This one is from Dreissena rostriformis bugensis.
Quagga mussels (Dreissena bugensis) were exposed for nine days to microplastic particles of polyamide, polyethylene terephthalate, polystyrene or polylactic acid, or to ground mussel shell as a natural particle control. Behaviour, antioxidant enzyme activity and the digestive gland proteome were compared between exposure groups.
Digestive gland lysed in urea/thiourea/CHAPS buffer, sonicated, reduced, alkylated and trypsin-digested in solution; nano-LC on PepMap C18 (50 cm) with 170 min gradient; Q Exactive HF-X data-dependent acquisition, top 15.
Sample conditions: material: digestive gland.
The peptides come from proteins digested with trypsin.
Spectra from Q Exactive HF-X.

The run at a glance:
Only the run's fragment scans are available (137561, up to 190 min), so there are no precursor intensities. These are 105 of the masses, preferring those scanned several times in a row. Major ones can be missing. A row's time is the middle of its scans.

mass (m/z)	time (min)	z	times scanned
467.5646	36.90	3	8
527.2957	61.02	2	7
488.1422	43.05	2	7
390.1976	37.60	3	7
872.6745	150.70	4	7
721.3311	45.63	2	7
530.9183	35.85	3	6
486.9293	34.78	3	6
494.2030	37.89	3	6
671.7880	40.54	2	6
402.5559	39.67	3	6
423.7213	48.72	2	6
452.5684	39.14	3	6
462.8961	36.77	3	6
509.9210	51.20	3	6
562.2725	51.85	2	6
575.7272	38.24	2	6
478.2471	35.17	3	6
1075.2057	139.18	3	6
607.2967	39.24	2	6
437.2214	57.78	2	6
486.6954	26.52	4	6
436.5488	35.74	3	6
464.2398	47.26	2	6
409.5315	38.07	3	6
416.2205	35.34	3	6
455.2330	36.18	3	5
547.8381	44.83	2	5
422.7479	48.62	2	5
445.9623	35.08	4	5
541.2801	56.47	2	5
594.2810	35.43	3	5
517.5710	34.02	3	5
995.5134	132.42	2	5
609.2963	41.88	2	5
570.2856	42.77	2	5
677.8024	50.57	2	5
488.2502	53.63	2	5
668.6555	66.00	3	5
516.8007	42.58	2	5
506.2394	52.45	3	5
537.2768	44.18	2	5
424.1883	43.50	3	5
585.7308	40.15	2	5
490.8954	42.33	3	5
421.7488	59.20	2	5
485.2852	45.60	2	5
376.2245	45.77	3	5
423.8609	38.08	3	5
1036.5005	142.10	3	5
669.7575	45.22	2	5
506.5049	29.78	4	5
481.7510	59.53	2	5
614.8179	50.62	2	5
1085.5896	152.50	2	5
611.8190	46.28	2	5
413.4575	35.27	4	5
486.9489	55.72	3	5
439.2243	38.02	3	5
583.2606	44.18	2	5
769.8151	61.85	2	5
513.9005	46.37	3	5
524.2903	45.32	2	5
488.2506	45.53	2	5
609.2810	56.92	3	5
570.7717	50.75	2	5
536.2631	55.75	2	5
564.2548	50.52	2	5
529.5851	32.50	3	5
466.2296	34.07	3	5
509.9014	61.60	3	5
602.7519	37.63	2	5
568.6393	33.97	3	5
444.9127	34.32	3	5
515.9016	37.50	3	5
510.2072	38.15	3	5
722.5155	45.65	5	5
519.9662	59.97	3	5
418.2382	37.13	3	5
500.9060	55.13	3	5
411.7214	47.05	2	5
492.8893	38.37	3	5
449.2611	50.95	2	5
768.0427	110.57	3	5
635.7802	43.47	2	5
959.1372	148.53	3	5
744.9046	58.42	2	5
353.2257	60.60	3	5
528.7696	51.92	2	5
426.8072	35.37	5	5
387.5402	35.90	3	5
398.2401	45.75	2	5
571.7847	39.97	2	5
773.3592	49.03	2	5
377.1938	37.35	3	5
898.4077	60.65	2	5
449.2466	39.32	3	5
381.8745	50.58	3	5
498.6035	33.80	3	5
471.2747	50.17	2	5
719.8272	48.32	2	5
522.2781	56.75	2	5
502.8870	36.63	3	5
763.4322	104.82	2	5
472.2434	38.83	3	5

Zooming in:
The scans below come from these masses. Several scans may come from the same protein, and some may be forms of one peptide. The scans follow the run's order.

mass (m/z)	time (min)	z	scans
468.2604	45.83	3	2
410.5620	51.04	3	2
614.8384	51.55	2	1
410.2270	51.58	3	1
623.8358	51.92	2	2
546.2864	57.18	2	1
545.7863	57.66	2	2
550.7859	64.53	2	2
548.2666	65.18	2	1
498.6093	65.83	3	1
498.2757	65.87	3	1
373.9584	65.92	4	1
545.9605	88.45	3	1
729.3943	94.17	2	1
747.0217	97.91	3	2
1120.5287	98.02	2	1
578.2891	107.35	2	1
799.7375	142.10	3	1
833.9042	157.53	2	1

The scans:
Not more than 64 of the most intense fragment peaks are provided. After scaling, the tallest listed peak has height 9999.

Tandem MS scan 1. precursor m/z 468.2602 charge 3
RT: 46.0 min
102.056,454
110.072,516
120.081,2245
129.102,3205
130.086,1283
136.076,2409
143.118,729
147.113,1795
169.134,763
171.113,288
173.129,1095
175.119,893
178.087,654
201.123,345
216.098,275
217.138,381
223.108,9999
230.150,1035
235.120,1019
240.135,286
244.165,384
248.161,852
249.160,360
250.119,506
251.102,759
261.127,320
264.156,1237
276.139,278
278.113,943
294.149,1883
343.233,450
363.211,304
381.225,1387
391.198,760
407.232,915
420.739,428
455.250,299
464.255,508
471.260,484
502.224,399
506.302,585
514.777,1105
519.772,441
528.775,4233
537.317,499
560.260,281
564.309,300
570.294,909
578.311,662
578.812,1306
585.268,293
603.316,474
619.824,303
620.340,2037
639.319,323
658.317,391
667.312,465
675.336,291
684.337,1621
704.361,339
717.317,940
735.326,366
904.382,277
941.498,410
ID: RRVDELASEVTK
Assignment confidence: almost certain
Peak identities: 147.113 y(1), 248.161 y(2), 264.156 b(4)^2, 420.739 b(7)^2, 464.255 b(8)^2, 528.775 b(9)^2, 578.311 b(10)^2, 129.102 y(1)-18, 130.086 y(1)-17, 230.150 y(2)-18, 639.319 b(5)-17, 455.250 b(8)-18^2, 519.772 b(9)-18^2, 619.824 b(11)-18^2, 102.056 E immonium

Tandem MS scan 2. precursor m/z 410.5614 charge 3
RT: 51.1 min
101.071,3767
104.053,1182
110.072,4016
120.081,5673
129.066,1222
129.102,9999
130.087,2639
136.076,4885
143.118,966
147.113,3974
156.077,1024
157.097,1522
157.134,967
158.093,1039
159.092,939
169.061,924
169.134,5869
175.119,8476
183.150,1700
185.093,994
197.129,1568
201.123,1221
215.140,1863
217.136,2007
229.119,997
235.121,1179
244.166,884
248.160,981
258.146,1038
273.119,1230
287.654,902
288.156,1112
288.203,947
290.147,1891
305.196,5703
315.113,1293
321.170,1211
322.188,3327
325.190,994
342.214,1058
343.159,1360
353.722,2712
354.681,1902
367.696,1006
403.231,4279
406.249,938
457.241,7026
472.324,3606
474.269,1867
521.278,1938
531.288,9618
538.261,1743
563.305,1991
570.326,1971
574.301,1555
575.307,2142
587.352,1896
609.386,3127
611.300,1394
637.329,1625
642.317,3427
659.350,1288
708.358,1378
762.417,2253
ID: KVNDLQGALDR at M+1
Assignment confidence: almost certain
Peak identities: 175.119 y(1), 290.147 y(2), 403.231 y(3), 474.269 y(4), 531.288 y(5), 659.350 y(6), 342.214 b(3), 457.241 b(4), 570.326 b(5), 158.093 y(1)-17, 273.119 y(2)-17, 642.317 y(6)-17, 321.170 y(6)-18^2, 325.190 b(3)-17, 343.159 int NDL, 101.071 Q immonium

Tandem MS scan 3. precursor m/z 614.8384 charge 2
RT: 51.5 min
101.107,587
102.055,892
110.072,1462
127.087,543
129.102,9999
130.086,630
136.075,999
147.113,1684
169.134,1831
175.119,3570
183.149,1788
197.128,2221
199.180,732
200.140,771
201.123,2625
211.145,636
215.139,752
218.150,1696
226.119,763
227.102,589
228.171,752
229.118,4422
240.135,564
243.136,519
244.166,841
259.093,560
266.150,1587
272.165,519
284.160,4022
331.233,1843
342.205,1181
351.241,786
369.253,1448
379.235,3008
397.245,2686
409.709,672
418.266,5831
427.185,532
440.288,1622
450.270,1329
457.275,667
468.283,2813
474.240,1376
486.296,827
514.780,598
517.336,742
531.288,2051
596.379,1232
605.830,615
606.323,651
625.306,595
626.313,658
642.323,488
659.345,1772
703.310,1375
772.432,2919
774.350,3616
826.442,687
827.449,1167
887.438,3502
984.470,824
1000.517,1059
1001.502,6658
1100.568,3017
ID: KVNDLQGALDR
Assignment confidence: almost certain
Peak identities: 175.119 y(1), 531.288 y(5), 266.150 y(5)^2, 659.345 y(6), 772.432 y(7), 1001.502 y(9), 1100.568 y(10), 228.171 b(2), 826.442 b(8), 642.323 y(6)-17, 984.470 y(9)-17, 211.145 b(2)-17, 101.107 a(1), 605.830 parent-18^2, 606.323 parent-17^2
Likely interfering peptide: VEIIANDQGNR [z=2] - 229.118 b(2), 342.205 b(3), 474.240 y(4), 703.310 y(6), 774.350 y(7), 887.438 y(8), 1000.517 y(9)

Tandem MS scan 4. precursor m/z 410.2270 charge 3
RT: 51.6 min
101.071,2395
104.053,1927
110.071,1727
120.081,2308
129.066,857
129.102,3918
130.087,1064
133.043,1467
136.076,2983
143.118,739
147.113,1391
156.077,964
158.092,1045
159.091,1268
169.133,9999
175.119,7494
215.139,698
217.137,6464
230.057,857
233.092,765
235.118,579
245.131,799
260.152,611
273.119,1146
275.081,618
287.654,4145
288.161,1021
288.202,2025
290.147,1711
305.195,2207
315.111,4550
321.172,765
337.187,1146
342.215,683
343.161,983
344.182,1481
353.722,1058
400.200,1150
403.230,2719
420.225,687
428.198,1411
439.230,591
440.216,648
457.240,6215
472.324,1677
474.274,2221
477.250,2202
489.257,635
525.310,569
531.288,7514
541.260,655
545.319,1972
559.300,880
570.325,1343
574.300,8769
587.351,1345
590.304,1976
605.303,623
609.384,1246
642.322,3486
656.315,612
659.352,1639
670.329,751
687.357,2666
The same neutral mass as scan 3, in a different charge state and at about the same time. Recurring here: that scan's y(1), y(5) and y(6).
ID: KVNDLQGALDR
Assignment confidence: almost certain
Peak identities: 175.119 y(1), 290.147 y(2), 403.230 y(3), 531.288 y(5), 659.352 y(6), 342.215 b(3), 457.240 b(4), 570.325 b(5), 158.092 y(1)-17, 273.119 y(2)-17, 642.322 y(6)-17, 321.172 y(6)-18^2, 439.230 b(4)-18, 440.216 b(4)-17, 343.161 int NDL, 101.071 Q immonium

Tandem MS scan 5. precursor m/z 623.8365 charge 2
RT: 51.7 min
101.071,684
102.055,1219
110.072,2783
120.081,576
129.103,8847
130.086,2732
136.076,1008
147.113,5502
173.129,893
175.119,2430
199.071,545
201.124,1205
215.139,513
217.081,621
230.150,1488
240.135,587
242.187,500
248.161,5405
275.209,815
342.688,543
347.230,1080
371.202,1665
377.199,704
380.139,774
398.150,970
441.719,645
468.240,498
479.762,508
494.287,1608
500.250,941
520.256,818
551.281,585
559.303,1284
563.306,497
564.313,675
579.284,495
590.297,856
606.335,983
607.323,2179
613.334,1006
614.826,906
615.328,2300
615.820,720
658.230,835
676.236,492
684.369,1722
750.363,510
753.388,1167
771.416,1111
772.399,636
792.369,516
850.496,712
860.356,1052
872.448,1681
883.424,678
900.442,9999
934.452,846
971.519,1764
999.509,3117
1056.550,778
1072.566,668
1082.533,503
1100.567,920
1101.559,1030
Compared with scan 1, this peptide measures about 156.10 Da lighter. Shared peaks include that scan's y(1) and y(2). Shifted by that mass, divided by the ion's charge: that scan's b(7)^2 to 342.688 (b(6)^2 here).
ID: RVDELASEVTK
Assignment confidence: almost certain
Peak identities: 147.113 y(1), 248.161 y(2), 347.230 y(3), 563.306 y(5), 371.202 b(3), 500.250 b(4), 613.334 b(5), 684.369 b(6), 342.688 b(6)^2, 900.442 b(8), 999.509 b(9), 1100.567 b(10), 129.103 y(1)-18, 130.086 y(1)-17, 230.150 y(2)-18, 1072.566 y(10)-18, 753.388 b(7)-18, 377.199 b(7)-18^2, 883.424 b(8)-17, 441.719 b(8)-18^2, 1082.533 b(10)-18, 872.448 a(8), 971.519 a(9), 614.826 parent-18^2, 615.328 parent-17^2, 173.129 int VT-28, 199.071 int SE-18, 201.124 int VT, 217.081 int SE, 102.055 E immonium

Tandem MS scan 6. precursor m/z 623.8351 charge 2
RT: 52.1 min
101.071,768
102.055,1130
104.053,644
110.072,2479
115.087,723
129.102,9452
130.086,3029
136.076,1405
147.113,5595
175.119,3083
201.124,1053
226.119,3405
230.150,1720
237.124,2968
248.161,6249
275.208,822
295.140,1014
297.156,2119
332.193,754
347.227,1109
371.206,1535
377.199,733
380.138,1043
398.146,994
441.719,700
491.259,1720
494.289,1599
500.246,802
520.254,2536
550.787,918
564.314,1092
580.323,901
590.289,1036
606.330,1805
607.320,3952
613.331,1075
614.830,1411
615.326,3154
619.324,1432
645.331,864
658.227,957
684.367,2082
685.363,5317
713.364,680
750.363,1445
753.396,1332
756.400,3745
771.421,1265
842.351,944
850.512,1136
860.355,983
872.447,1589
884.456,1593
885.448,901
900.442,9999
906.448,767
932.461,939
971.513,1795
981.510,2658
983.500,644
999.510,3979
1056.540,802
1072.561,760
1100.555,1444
Same precursor as scan 5 and at about the same time. Shared peaks include scan 5's b(5), b(6), b(8), b(9), b(10), y(1), y(2) and y(3).
ID: RVDELASEVTK
Assignment confidence: almost certain
Peak identities: 147.113 y(1), 248.161 y(2), 347.227 y(3), 371.206 b(3), 500.246 b(4), 613.331 b(5), 684.367 b(6), 900.442 b(8), 999.510 b(9), 1100.555 b(10), 550.787 b(10)^2, 129.102 y(1)-18, 130.086 y(1)-17, 230.150 y(2)-18, 1072.561 y(10)-18, 753.396 b(7)-18, 377.199 b(7)-18^2, 441.719 b(8)-18^2, 872.447 a(8), 971.513 a(9), 614.830 parent-18^2, 615.326 parent-17^2, 201.124 int VT, 102.055 E immonium

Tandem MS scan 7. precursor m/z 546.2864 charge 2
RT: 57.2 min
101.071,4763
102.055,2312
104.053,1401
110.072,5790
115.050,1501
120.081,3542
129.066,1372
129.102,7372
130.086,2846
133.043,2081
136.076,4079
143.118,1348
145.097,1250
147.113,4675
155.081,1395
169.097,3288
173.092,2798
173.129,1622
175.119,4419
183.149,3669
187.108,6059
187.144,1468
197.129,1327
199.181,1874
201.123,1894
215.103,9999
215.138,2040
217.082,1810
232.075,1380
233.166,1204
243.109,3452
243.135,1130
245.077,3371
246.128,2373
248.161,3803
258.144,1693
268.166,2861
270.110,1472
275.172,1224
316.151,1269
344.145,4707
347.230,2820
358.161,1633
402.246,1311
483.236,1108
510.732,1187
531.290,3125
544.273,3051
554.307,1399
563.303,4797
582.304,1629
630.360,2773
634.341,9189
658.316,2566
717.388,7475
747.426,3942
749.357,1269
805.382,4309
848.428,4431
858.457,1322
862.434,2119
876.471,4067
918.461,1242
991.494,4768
ID: VDELASEVTK at M+1
Assignment confidence: almost certain
Peak identities: 147.113 y(1), 248.161 y(2), 347.230 y(3), 563.303 y(5), 634.341 y(6), 747.426 y(7), 876.471 y(8), 991.494 y(9), 215.103 b(2), 344.145 b(3), 129.102 y(1)-18, 130.086 y(1)-17, 858.457 y(8)-18, 187.108 a(2), 316.151 a(3), 358.161 int DEL, 102.055 E immonium

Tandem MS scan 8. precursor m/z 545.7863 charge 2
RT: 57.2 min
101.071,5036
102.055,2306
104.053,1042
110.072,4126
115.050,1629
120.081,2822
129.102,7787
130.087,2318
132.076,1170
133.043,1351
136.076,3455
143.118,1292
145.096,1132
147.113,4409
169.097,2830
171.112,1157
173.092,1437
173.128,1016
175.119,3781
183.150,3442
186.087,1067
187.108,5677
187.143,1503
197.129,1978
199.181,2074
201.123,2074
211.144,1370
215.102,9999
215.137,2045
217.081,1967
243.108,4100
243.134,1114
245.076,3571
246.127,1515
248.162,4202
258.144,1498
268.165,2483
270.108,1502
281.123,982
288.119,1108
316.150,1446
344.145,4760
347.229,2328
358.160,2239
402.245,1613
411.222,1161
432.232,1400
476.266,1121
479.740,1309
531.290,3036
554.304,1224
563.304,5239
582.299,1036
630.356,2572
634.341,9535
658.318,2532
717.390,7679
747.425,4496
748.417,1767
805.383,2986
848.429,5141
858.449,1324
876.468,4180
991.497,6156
Relative to scan 6, this peptide measures about 156.10 Da lighter. Recurring here: scan 6's y(1), y(2) and y(3). Shifted by that mass: scan 6's b(3) to 215.102 (b(2) here), b(4) to 344.145 (b(3) here).
ID: VDELASEVTK
Assignment confidence: almost certain
Peak identities: 147.113 y(1), 248.162 y(2), 347.229 y(3), 476.266 y(4), 563.304 y(5), 634.341 y(6), 747.425 y(7), 876.468 y(8), 991.497 y(9), 215.102 b(2), 344.145 b(3), 129.102 y(1)-18, 130.087 y(1)-17, 858.449 y(8)-18, 187.108 a(2), 316.150 a(3), 270.108 int ASE-18, 288.119 int ASE, 358.160 int DEL, 102.055 E immonium

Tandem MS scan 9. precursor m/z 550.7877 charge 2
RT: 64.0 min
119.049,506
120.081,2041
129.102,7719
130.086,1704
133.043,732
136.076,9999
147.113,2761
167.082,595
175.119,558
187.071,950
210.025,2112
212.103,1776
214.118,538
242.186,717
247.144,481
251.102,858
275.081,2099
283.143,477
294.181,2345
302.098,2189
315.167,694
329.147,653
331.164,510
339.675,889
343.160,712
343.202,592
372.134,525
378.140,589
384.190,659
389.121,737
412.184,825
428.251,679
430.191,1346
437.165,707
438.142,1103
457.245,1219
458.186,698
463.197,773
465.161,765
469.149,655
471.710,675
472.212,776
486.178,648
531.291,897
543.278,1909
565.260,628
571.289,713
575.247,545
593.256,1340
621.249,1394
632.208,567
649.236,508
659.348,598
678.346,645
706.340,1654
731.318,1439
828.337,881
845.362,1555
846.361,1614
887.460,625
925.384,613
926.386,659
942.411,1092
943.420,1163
Relative to scan 4, the neutral mass is about 128.10 Da lighter. Shared peaks include that scan's y(1), y(5) and y(6). Moved by the same mass: that scan's b(3) to 214.118 (b(2) here), b(4) to 329.147 (b(3) here).
ID: VNDLQGALDR
Assignment confidence: highly likely
Peak identities: 175.119 y(1), 531.291 y(5), 659.348 y(6), 887.460 y(8), 214.118 b(2), 329.147 b(3), 457.245 y(4)-17
Likely interfering peptide: IKGEDYPNC(cam)NYFK [z=3] - 147.113 y(1), 242.186 b(2), 294.181 y(2), 428.251 b(4), 543.278 b(5), 571.289 y(4), 706.340 b(6), 731.318 y(5), 845.362 y(6), 942.411 y(7)

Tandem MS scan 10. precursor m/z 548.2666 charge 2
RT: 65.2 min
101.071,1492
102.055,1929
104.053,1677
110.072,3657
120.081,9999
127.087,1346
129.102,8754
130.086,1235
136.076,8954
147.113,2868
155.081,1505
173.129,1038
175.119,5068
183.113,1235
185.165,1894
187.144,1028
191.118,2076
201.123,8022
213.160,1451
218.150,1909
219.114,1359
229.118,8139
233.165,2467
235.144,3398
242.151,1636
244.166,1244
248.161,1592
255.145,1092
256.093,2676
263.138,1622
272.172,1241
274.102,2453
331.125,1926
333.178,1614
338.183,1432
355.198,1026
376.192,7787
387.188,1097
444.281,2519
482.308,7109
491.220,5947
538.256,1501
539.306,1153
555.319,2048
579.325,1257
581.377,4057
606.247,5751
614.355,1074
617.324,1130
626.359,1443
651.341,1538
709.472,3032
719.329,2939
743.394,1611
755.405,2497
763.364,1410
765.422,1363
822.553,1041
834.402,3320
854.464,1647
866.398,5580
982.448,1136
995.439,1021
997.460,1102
ID: LDSEIEAYR
Assignment confidence: highly likely
Peak identities: 175.119 y(1), 338.183 y(2), 651.341 y(5), 982.448 y(8), 229.118 b(2), 763.364 y(6)-17, 201.123 a(2), 102.055 E immonium, 136.076 Y immonium

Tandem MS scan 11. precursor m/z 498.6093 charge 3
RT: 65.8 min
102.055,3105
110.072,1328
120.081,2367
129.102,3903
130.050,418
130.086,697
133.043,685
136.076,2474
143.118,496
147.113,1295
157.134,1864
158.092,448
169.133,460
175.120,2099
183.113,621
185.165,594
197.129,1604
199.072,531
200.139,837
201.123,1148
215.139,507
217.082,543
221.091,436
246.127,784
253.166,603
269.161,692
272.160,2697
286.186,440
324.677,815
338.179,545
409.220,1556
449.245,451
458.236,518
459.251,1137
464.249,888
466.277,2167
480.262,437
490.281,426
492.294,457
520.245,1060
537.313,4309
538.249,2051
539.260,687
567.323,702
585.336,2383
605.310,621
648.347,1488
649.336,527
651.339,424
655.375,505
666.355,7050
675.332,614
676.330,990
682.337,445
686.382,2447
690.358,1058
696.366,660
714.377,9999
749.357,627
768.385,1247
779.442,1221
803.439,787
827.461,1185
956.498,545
ID: LRLDSEIEAYRK at M+1
Assignment confidence: almost certain
Peak identities: 147.113 y(1), 466.277 y(3), 537.313 y(4), 269.161 y(4)^2, 666.355 y(5), 779.442 y(6), 690.358 y(11)^2, 585.336 b(5), 714.377 b(6), 827.461 b(7), 956.498 b(8), 129.102 y(1)-18, 130.086 y(1)-17, 286.186 y(2)-17, 449.245 y(3)-17, 648.347 y(5)-18, 649.336 y(5)-17, 324.677 y(5)-18^2, 253.166 b(2)-17, 567.323 b(5)-18, 696.366 b(6)-18, 686.382 a(6), 199.072 int SE-18, 217.082 int SE, 102.055 E immonium, 136.076 Y immonium

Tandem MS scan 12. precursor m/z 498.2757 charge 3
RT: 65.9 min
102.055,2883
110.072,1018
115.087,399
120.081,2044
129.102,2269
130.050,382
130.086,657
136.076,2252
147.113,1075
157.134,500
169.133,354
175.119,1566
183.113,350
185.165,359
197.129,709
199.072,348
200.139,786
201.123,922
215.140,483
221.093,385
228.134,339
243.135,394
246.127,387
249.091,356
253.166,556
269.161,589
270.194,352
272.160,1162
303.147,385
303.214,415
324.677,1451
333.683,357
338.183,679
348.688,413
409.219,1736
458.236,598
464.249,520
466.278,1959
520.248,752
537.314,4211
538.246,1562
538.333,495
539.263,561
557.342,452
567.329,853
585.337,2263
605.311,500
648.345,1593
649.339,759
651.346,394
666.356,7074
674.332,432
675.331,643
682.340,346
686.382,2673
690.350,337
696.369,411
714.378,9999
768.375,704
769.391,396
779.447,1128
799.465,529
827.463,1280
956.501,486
ID: LRLDSEIEAYRK
Assignment confidence: almost certain
Peak identities: 147.113 y(1), 303.214 y(2), 466.278 y(3), 537.314 y(4), 269.161 y(4)^2, 666.356 y(5), 333.683 y(5)^2, 779.447 y(6), 270.194 b(2), 585.337 b(5), 714.378 b(6), 827.463 b(7), 956.501 b(8), 129.102 y(1)-18, 130.086 y(1)-17, 648.345 y(5)-18, 324.677 y(5)-18^2, 253.166 b(2)-17, 567.329 b(5)-18, 696.369 b(6)-18, 348.688 b(6)-18^2, 557.342 a(5), 686.382 a(6), 799.465 a(7), 215.140 int EI-28, 243.135 int EI, 520.248 int EAYR, 102.055 E immonium, 136.076 Y immonium

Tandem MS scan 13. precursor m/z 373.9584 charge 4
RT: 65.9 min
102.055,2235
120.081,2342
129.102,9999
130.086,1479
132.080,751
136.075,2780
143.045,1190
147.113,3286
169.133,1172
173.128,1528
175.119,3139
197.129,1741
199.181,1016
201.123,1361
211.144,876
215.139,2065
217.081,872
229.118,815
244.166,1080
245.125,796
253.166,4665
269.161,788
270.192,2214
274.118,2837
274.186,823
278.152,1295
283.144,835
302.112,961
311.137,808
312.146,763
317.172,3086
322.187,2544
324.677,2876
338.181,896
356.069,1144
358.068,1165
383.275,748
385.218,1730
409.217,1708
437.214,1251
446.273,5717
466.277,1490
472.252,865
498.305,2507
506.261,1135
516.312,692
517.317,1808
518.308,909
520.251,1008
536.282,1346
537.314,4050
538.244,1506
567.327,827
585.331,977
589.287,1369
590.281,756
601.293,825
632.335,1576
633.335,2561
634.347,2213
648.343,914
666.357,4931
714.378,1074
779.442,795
The same neutral mass as scan 12, in a different charge state and at about the same time. The peaks in common include that scan's b(5), b(6), y(1), y(3), y(4), y(4)^2, y(5) and y(6).
ID: LRLDSEIEAYRK
Assignment confidence: almost certain
Peak identities: 147.113 y(1), 466.277 y(3), 537.314 y(4), 269.161 y(4)^2, 666.357 y(5), 779.442 y(6), 270.192 b(2), 383.275 b(3), 498.305 b(4), 585.331 b(5), 714.378 b(6), 129.102 y(1)-18, 130.086 y(1)-17, 648.343 y(5)-18, 324.677 y(5)-18^2, 253.166 b(2)-17, 567.327 b(5)-18, 385.218 int RLD, 472.252 int RLDS, 520.251 int EAYR, 102.055 E immonium, 136.075 Y immonium

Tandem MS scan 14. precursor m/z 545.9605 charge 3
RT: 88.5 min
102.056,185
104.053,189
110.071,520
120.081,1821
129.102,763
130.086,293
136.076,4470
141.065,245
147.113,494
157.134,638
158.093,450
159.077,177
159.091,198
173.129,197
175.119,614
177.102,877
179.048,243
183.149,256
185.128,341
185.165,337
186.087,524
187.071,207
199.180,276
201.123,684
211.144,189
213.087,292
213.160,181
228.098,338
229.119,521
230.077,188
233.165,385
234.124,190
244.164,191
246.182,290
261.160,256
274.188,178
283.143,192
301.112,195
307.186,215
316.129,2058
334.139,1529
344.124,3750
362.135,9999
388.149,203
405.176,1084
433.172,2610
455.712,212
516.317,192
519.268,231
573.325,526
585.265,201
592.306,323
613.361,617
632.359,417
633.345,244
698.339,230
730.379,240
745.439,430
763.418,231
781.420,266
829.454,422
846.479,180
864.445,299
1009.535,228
ID: YFHHLPDLPLEVR
Assignment confidence: almost certain
Peak identities: 175.119 y(1), 274.188 y(2), 516.317 y(4), 613.361 y(5), 307.186 y(5)^2, 698.339 b(5), 455.712 b(7)^2, 158.093 y(1)-17, 283.143 a(2), 102.056 E immonium, 110.071 H immonium, 120.081 F immonium, 136.076 Y immonium

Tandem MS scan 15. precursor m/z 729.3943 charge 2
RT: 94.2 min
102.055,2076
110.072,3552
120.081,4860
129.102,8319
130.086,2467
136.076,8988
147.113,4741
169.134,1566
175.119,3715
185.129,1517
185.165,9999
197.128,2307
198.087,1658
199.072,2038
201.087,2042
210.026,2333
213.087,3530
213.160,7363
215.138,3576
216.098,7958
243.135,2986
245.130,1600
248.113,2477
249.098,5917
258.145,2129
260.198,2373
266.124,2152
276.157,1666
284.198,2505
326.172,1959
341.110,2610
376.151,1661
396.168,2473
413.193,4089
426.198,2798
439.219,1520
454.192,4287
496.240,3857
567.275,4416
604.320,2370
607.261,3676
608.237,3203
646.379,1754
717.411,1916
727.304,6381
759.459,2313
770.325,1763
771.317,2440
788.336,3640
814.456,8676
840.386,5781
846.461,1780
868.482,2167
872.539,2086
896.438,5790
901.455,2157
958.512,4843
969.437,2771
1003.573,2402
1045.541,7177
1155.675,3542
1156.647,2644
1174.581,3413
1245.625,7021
ID: VIAESGSPLATWAR
Assignment confidence: almost certain
Peak identities: 175.119 y(1), 604.320 y(5), 717.411 y(6), 814.456 y(7), 958.512 y(9), 1045.541 y(10), 1174.581 y(11), 1245.625 y(12), 213.160 b(2), 284.198 b(3), 185.165 a(2), 102.055 E immonium

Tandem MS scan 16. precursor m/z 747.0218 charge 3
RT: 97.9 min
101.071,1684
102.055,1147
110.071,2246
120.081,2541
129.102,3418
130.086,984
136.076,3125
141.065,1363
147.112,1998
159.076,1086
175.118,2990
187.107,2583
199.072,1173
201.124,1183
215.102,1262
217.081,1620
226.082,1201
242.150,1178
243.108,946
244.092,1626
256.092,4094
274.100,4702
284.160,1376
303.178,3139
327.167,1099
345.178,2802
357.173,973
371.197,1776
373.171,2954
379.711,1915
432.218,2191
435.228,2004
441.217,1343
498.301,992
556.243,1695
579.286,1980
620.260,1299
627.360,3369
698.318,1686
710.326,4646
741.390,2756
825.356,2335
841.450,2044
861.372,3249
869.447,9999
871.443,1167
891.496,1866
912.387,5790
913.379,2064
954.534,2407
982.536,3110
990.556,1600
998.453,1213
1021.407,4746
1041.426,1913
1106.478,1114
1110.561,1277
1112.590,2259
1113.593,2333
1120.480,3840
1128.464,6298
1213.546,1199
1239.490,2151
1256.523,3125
ID: IRDLENQLQSESDMFEQR at M+1
Assignment confidence: almost certain
Peak identities: 175.118 y(1), 303.178 y(2), 432.218 y(3), 579.286 y(4), 710.326 y(5), 825.356 y(6), 912.387 y(7), 1041.426 y(8), 1128.464 y(9), 1256.523 y(10), 498.301 b(4), 741.390 b(6), 371.197 b(6)^2, 869.447 b(7), 435.228 b(7)^2, 982.536 b(8), 1239.490 y(10)-17, 620.260 y(10)-17^2, 841.450 a(7), 954.534 a(8), 199.072 int SE-18, 217.081 int SE, 226.082 int EN-18, 242.150 int QL, 243.108 int NQ, 244.092 int EN, 357.173 int LEN, 101.071 Q immonium, 102.055 E immonium, 120.081 F immonium

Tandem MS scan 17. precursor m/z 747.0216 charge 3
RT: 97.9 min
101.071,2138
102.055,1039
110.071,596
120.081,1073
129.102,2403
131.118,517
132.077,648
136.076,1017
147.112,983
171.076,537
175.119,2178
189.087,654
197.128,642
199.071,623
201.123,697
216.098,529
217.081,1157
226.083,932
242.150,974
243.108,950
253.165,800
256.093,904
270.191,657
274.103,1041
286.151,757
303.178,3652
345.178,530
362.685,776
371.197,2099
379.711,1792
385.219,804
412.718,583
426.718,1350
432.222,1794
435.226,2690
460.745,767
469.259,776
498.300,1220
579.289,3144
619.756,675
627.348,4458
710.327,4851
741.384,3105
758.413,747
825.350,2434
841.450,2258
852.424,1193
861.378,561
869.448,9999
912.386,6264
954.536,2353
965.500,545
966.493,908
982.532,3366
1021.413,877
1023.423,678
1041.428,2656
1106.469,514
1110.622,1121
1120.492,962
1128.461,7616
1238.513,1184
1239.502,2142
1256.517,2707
ID: IRDLENQLQSESDMFEQR at M+1
Assignment confidence: almost certain
Peak identities: 175.119 y(1), 303.178 y(2), 432.222 y(3), 579.289 y(4), 710.327 y(5), 825.350 y(6), 912.386 y(7), 1041.428 y(8), 1128.461 y(9), 1256.517 y(10), 270.191 b(2), 385.219 b(3), 498.300 b(4), 627.348 b(5), 741.384 b(6), 371.197 b(6)^2, 869.448 b(7), 435.226 b(7)^2, 982.532 b(8), 286.151 y(2)-17, 1023.423 y(8)-18, 1238.513 y(10)-18, 1239.502 y(10)-17, 619.756 y(10)-18^2, 253.165 b(2)-17, 362.685 b(6)-17^2, 852.424 b(7)-17, 426.718 b(7)-17^2, 965.500 b(8)-17, 841.450 a(7), 954.536 a(8), 189.087 int SE-28, 199.071 int SE-18, 216.098 int QS, 217.081 int SE, 242.150 int QL, 243.108 int NQ, 101.071 Q immonium, 102.055 E immonium, 120.081 F immonium

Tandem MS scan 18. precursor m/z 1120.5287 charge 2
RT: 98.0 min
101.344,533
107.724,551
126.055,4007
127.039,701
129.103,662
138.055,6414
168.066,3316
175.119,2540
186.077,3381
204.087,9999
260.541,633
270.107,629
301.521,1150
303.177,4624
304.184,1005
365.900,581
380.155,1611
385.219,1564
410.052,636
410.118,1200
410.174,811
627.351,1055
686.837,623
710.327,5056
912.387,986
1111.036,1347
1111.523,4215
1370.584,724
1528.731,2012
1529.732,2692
ID: IRDLENQLQSESDMFEQR at M+2
Assignment confidence: highly likely
Peak identities: 175.119 y(1), 303.177 y(2), 710.327 y(5), 912.387 y(7), 385.219 b(3), 627.351 b(5), 1528.731 b(13), 1529.732 b(13) isotope

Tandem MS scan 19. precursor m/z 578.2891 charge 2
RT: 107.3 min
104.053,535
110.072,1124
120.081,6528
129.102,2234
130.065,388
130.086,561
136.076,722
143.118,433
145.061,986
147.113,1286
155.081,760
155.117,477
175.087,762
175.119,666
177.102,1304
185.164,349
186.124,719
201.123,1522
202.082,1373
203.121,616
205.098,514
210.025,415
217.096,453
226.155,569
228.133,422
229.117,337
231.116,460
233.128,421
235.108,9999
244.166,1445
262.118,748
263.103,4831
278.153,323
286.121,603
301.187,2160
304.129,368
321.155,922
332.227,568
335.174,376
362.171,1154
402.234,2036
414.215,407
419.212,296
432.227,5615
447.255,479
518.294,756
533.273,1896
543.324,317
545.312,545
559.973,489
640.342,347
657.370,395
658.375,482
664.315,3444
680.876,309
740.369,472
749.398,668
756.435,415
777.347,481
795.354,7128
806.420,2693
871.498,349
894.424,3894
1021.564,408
ID: SGGFGGFLPGMK at M+1
Assignment confidence: almost certain
Peak identities: 147.113 y(1), 278.153 y(2), 335.174 y(3), 432.227 y(4), 545.312 y(5), 749.398 y(7), 806.420 y(8), 145.061 b(2), 202.082 b(3), 129.102 y(1)-18, 130.086 y(1)-17, 414.215 y(4)-18, 262.118 int GGF, 286.121 int PGM, 104.053 M immonium, 120.081 F immonium

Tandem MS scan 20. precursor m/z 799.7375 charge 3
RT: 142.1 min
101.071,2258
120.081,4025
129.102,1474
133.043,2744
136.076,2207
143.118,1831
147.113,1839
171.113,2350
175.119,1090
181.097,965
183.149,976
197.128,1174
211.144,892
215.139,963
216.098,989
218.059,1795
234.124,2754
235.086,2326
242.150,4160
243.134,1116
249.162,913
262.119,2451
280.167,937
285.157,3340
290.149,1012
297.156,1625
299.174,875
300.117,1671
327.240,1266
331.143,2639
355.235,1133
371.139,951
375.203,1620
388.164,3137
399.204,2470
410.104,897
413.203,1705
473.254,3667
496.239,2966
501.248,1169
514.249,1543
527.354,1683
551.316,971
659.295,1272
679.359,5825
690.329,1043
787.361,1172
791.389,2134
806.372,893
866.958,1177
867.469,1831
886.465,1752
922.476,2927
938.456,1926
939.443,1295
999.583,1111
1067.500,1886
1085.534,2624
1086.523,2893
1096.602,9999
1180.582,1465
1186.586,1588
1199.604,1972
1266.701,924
ID: no confident match

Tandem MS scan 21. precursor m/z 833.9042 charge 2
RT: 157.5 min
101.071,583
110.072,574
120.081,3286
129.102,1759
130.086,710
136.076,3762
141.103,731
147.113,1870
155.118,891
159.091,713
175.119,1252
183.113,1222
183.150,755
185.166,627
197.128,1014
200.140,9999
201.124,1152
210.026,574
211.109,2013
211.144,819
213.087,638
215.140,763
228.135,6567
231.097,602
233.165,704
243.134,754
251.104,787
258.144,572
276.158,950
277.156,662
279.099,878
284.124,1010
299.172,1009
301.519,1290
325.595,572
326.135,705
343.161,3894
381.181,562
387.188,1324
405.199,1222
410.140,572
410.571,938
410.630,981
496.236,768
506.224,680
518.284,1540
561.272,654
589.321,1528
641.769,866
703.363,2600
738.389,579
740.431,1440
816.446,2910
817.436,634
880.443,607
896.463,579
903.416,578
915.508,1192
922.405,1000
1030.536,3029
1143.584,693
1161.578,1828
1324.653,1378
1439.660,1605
ID: NLDYMDVLNALEEK
Assignment confidence: almost certain
Peak identities: 147.113 y(1), 276.158 y(2), 405.199 y(3), 518.284 y(4), 589.321 y(5), 703.363 y(6), 816.446 y(7), 915.508 y(8), 1030.536 y(9), 1161.578 y(10), 1324.653 y(11), 1439.660 y(12), 228.135 b(2), 343.161 b(3), 506.224 b(4), 129.102 y(1)-18, 130.086 y(1)-17, 258.144 y(2)-18, 387.188 y(3)-18, 1143.584 y(10)-18, 211.109 b(2)-17, 326.135 b(3)-17, 200.140 a(2), 215.140 int LE-28, 243.134 int LE, 251.104 int DY-28, 279.099 int DY, 299.172 int LNA, 410.140 int DYM, 136.076 Y immonium

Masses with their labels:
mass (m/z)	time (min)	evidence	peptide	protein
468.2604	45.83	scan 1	RRVDELASEVTK	IF rod domain-containing protein (A0A9D4QLA8)
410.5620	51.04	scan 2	KVNDLQGALDR at M+1	IF rod domain-containing protein (A0A9D4QLA8)
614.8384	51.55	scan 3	KVNDLQGALDR	IF rod domain-containing protein (A0A9D4QLA8)
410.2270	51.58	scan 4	KVNDLQGALDR	IF rod domain-containing protein (A0A9D4QLA8)
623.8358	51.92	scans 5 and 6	RVDELASEVTK	IF rod domain-containing protein (A0A9D4QLA8)
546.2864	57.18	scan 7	VDELASEVTK at M+1	IF rod domain-containing protein (A0A9D4QLA8)
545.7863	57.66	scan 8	VDELASEVTK	IF rod domain-containing protein (A0A9D4QLA8)
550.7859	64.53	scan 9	VNDLQGALDR	IF rod domain-containing protein (A0A9D4QLA8)
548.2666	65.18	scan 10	LDSEIEAYR	IF rod domain-containing protein (A0A9D4QLA8)
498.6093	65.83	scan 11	LRLDSEIEAYRK at M+1	IF rod domain-containing protein (A0A9D4QLA8)
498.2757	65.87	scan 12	LRLDSEIEAYRK	IF rod domain-containing protein (A0A9D4QLA8)
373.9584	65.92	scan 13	LRLDSEIEAYRK	IF rod domain-containing protein (A0A9D4QLA8)
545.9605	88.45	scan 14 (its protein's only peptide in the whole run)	YFHHLPDLPLEVR	DUF885 domain-containing protein (A0A9D4DPP3) (rests on one peptide)
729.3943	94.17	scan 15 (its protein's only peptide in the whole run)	VIAESGSPLATWAR	Carboxylic ester hydrolase (A0A9D4HTY9) (rests on one peptide)
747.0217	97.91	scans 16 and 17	IRDLENQLQSESDMFEQR at M+1	IF rod domain-containing protein (A0A9D4QLA8)
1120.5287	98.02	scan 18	IRDLENQLQSESDMFEQR at M+2	IF rod domain-containing protein (A0A9D4QLA8)
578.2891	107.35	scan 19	SGGFGGFLPGMK at M+1	RNA-splicing ligase RtcB homolog (A0A9D4S7E4)
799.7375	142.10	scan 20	unlabelled	-
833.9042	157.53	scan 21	NLDYMDVLNALEEK	RNA-splicing ligase RtcB homolog (A0A9D4S7E4)

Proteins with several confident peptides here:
- Scans 1, 2, 3, 4, 5, 6, 7, 8, 9, 10, 11, 12, 13, 16, 17 and 18: 8 peptides of IF rod domain-containing protein (DPMN_107716, A0A9D4QLA8, Dreissena polymorpha). These scans cover residues 287-297, 314-325, 337-354 and 384-395 of its 402 residues.
- Scans 19 and 21: 2 peptides of RNA-splicing ligase RtcB homolog (DPMN_017517, A0A9D4S7E4, Dreissena polymorpha). These scans cover residues 57-68 and 443-456 of its 502 residues.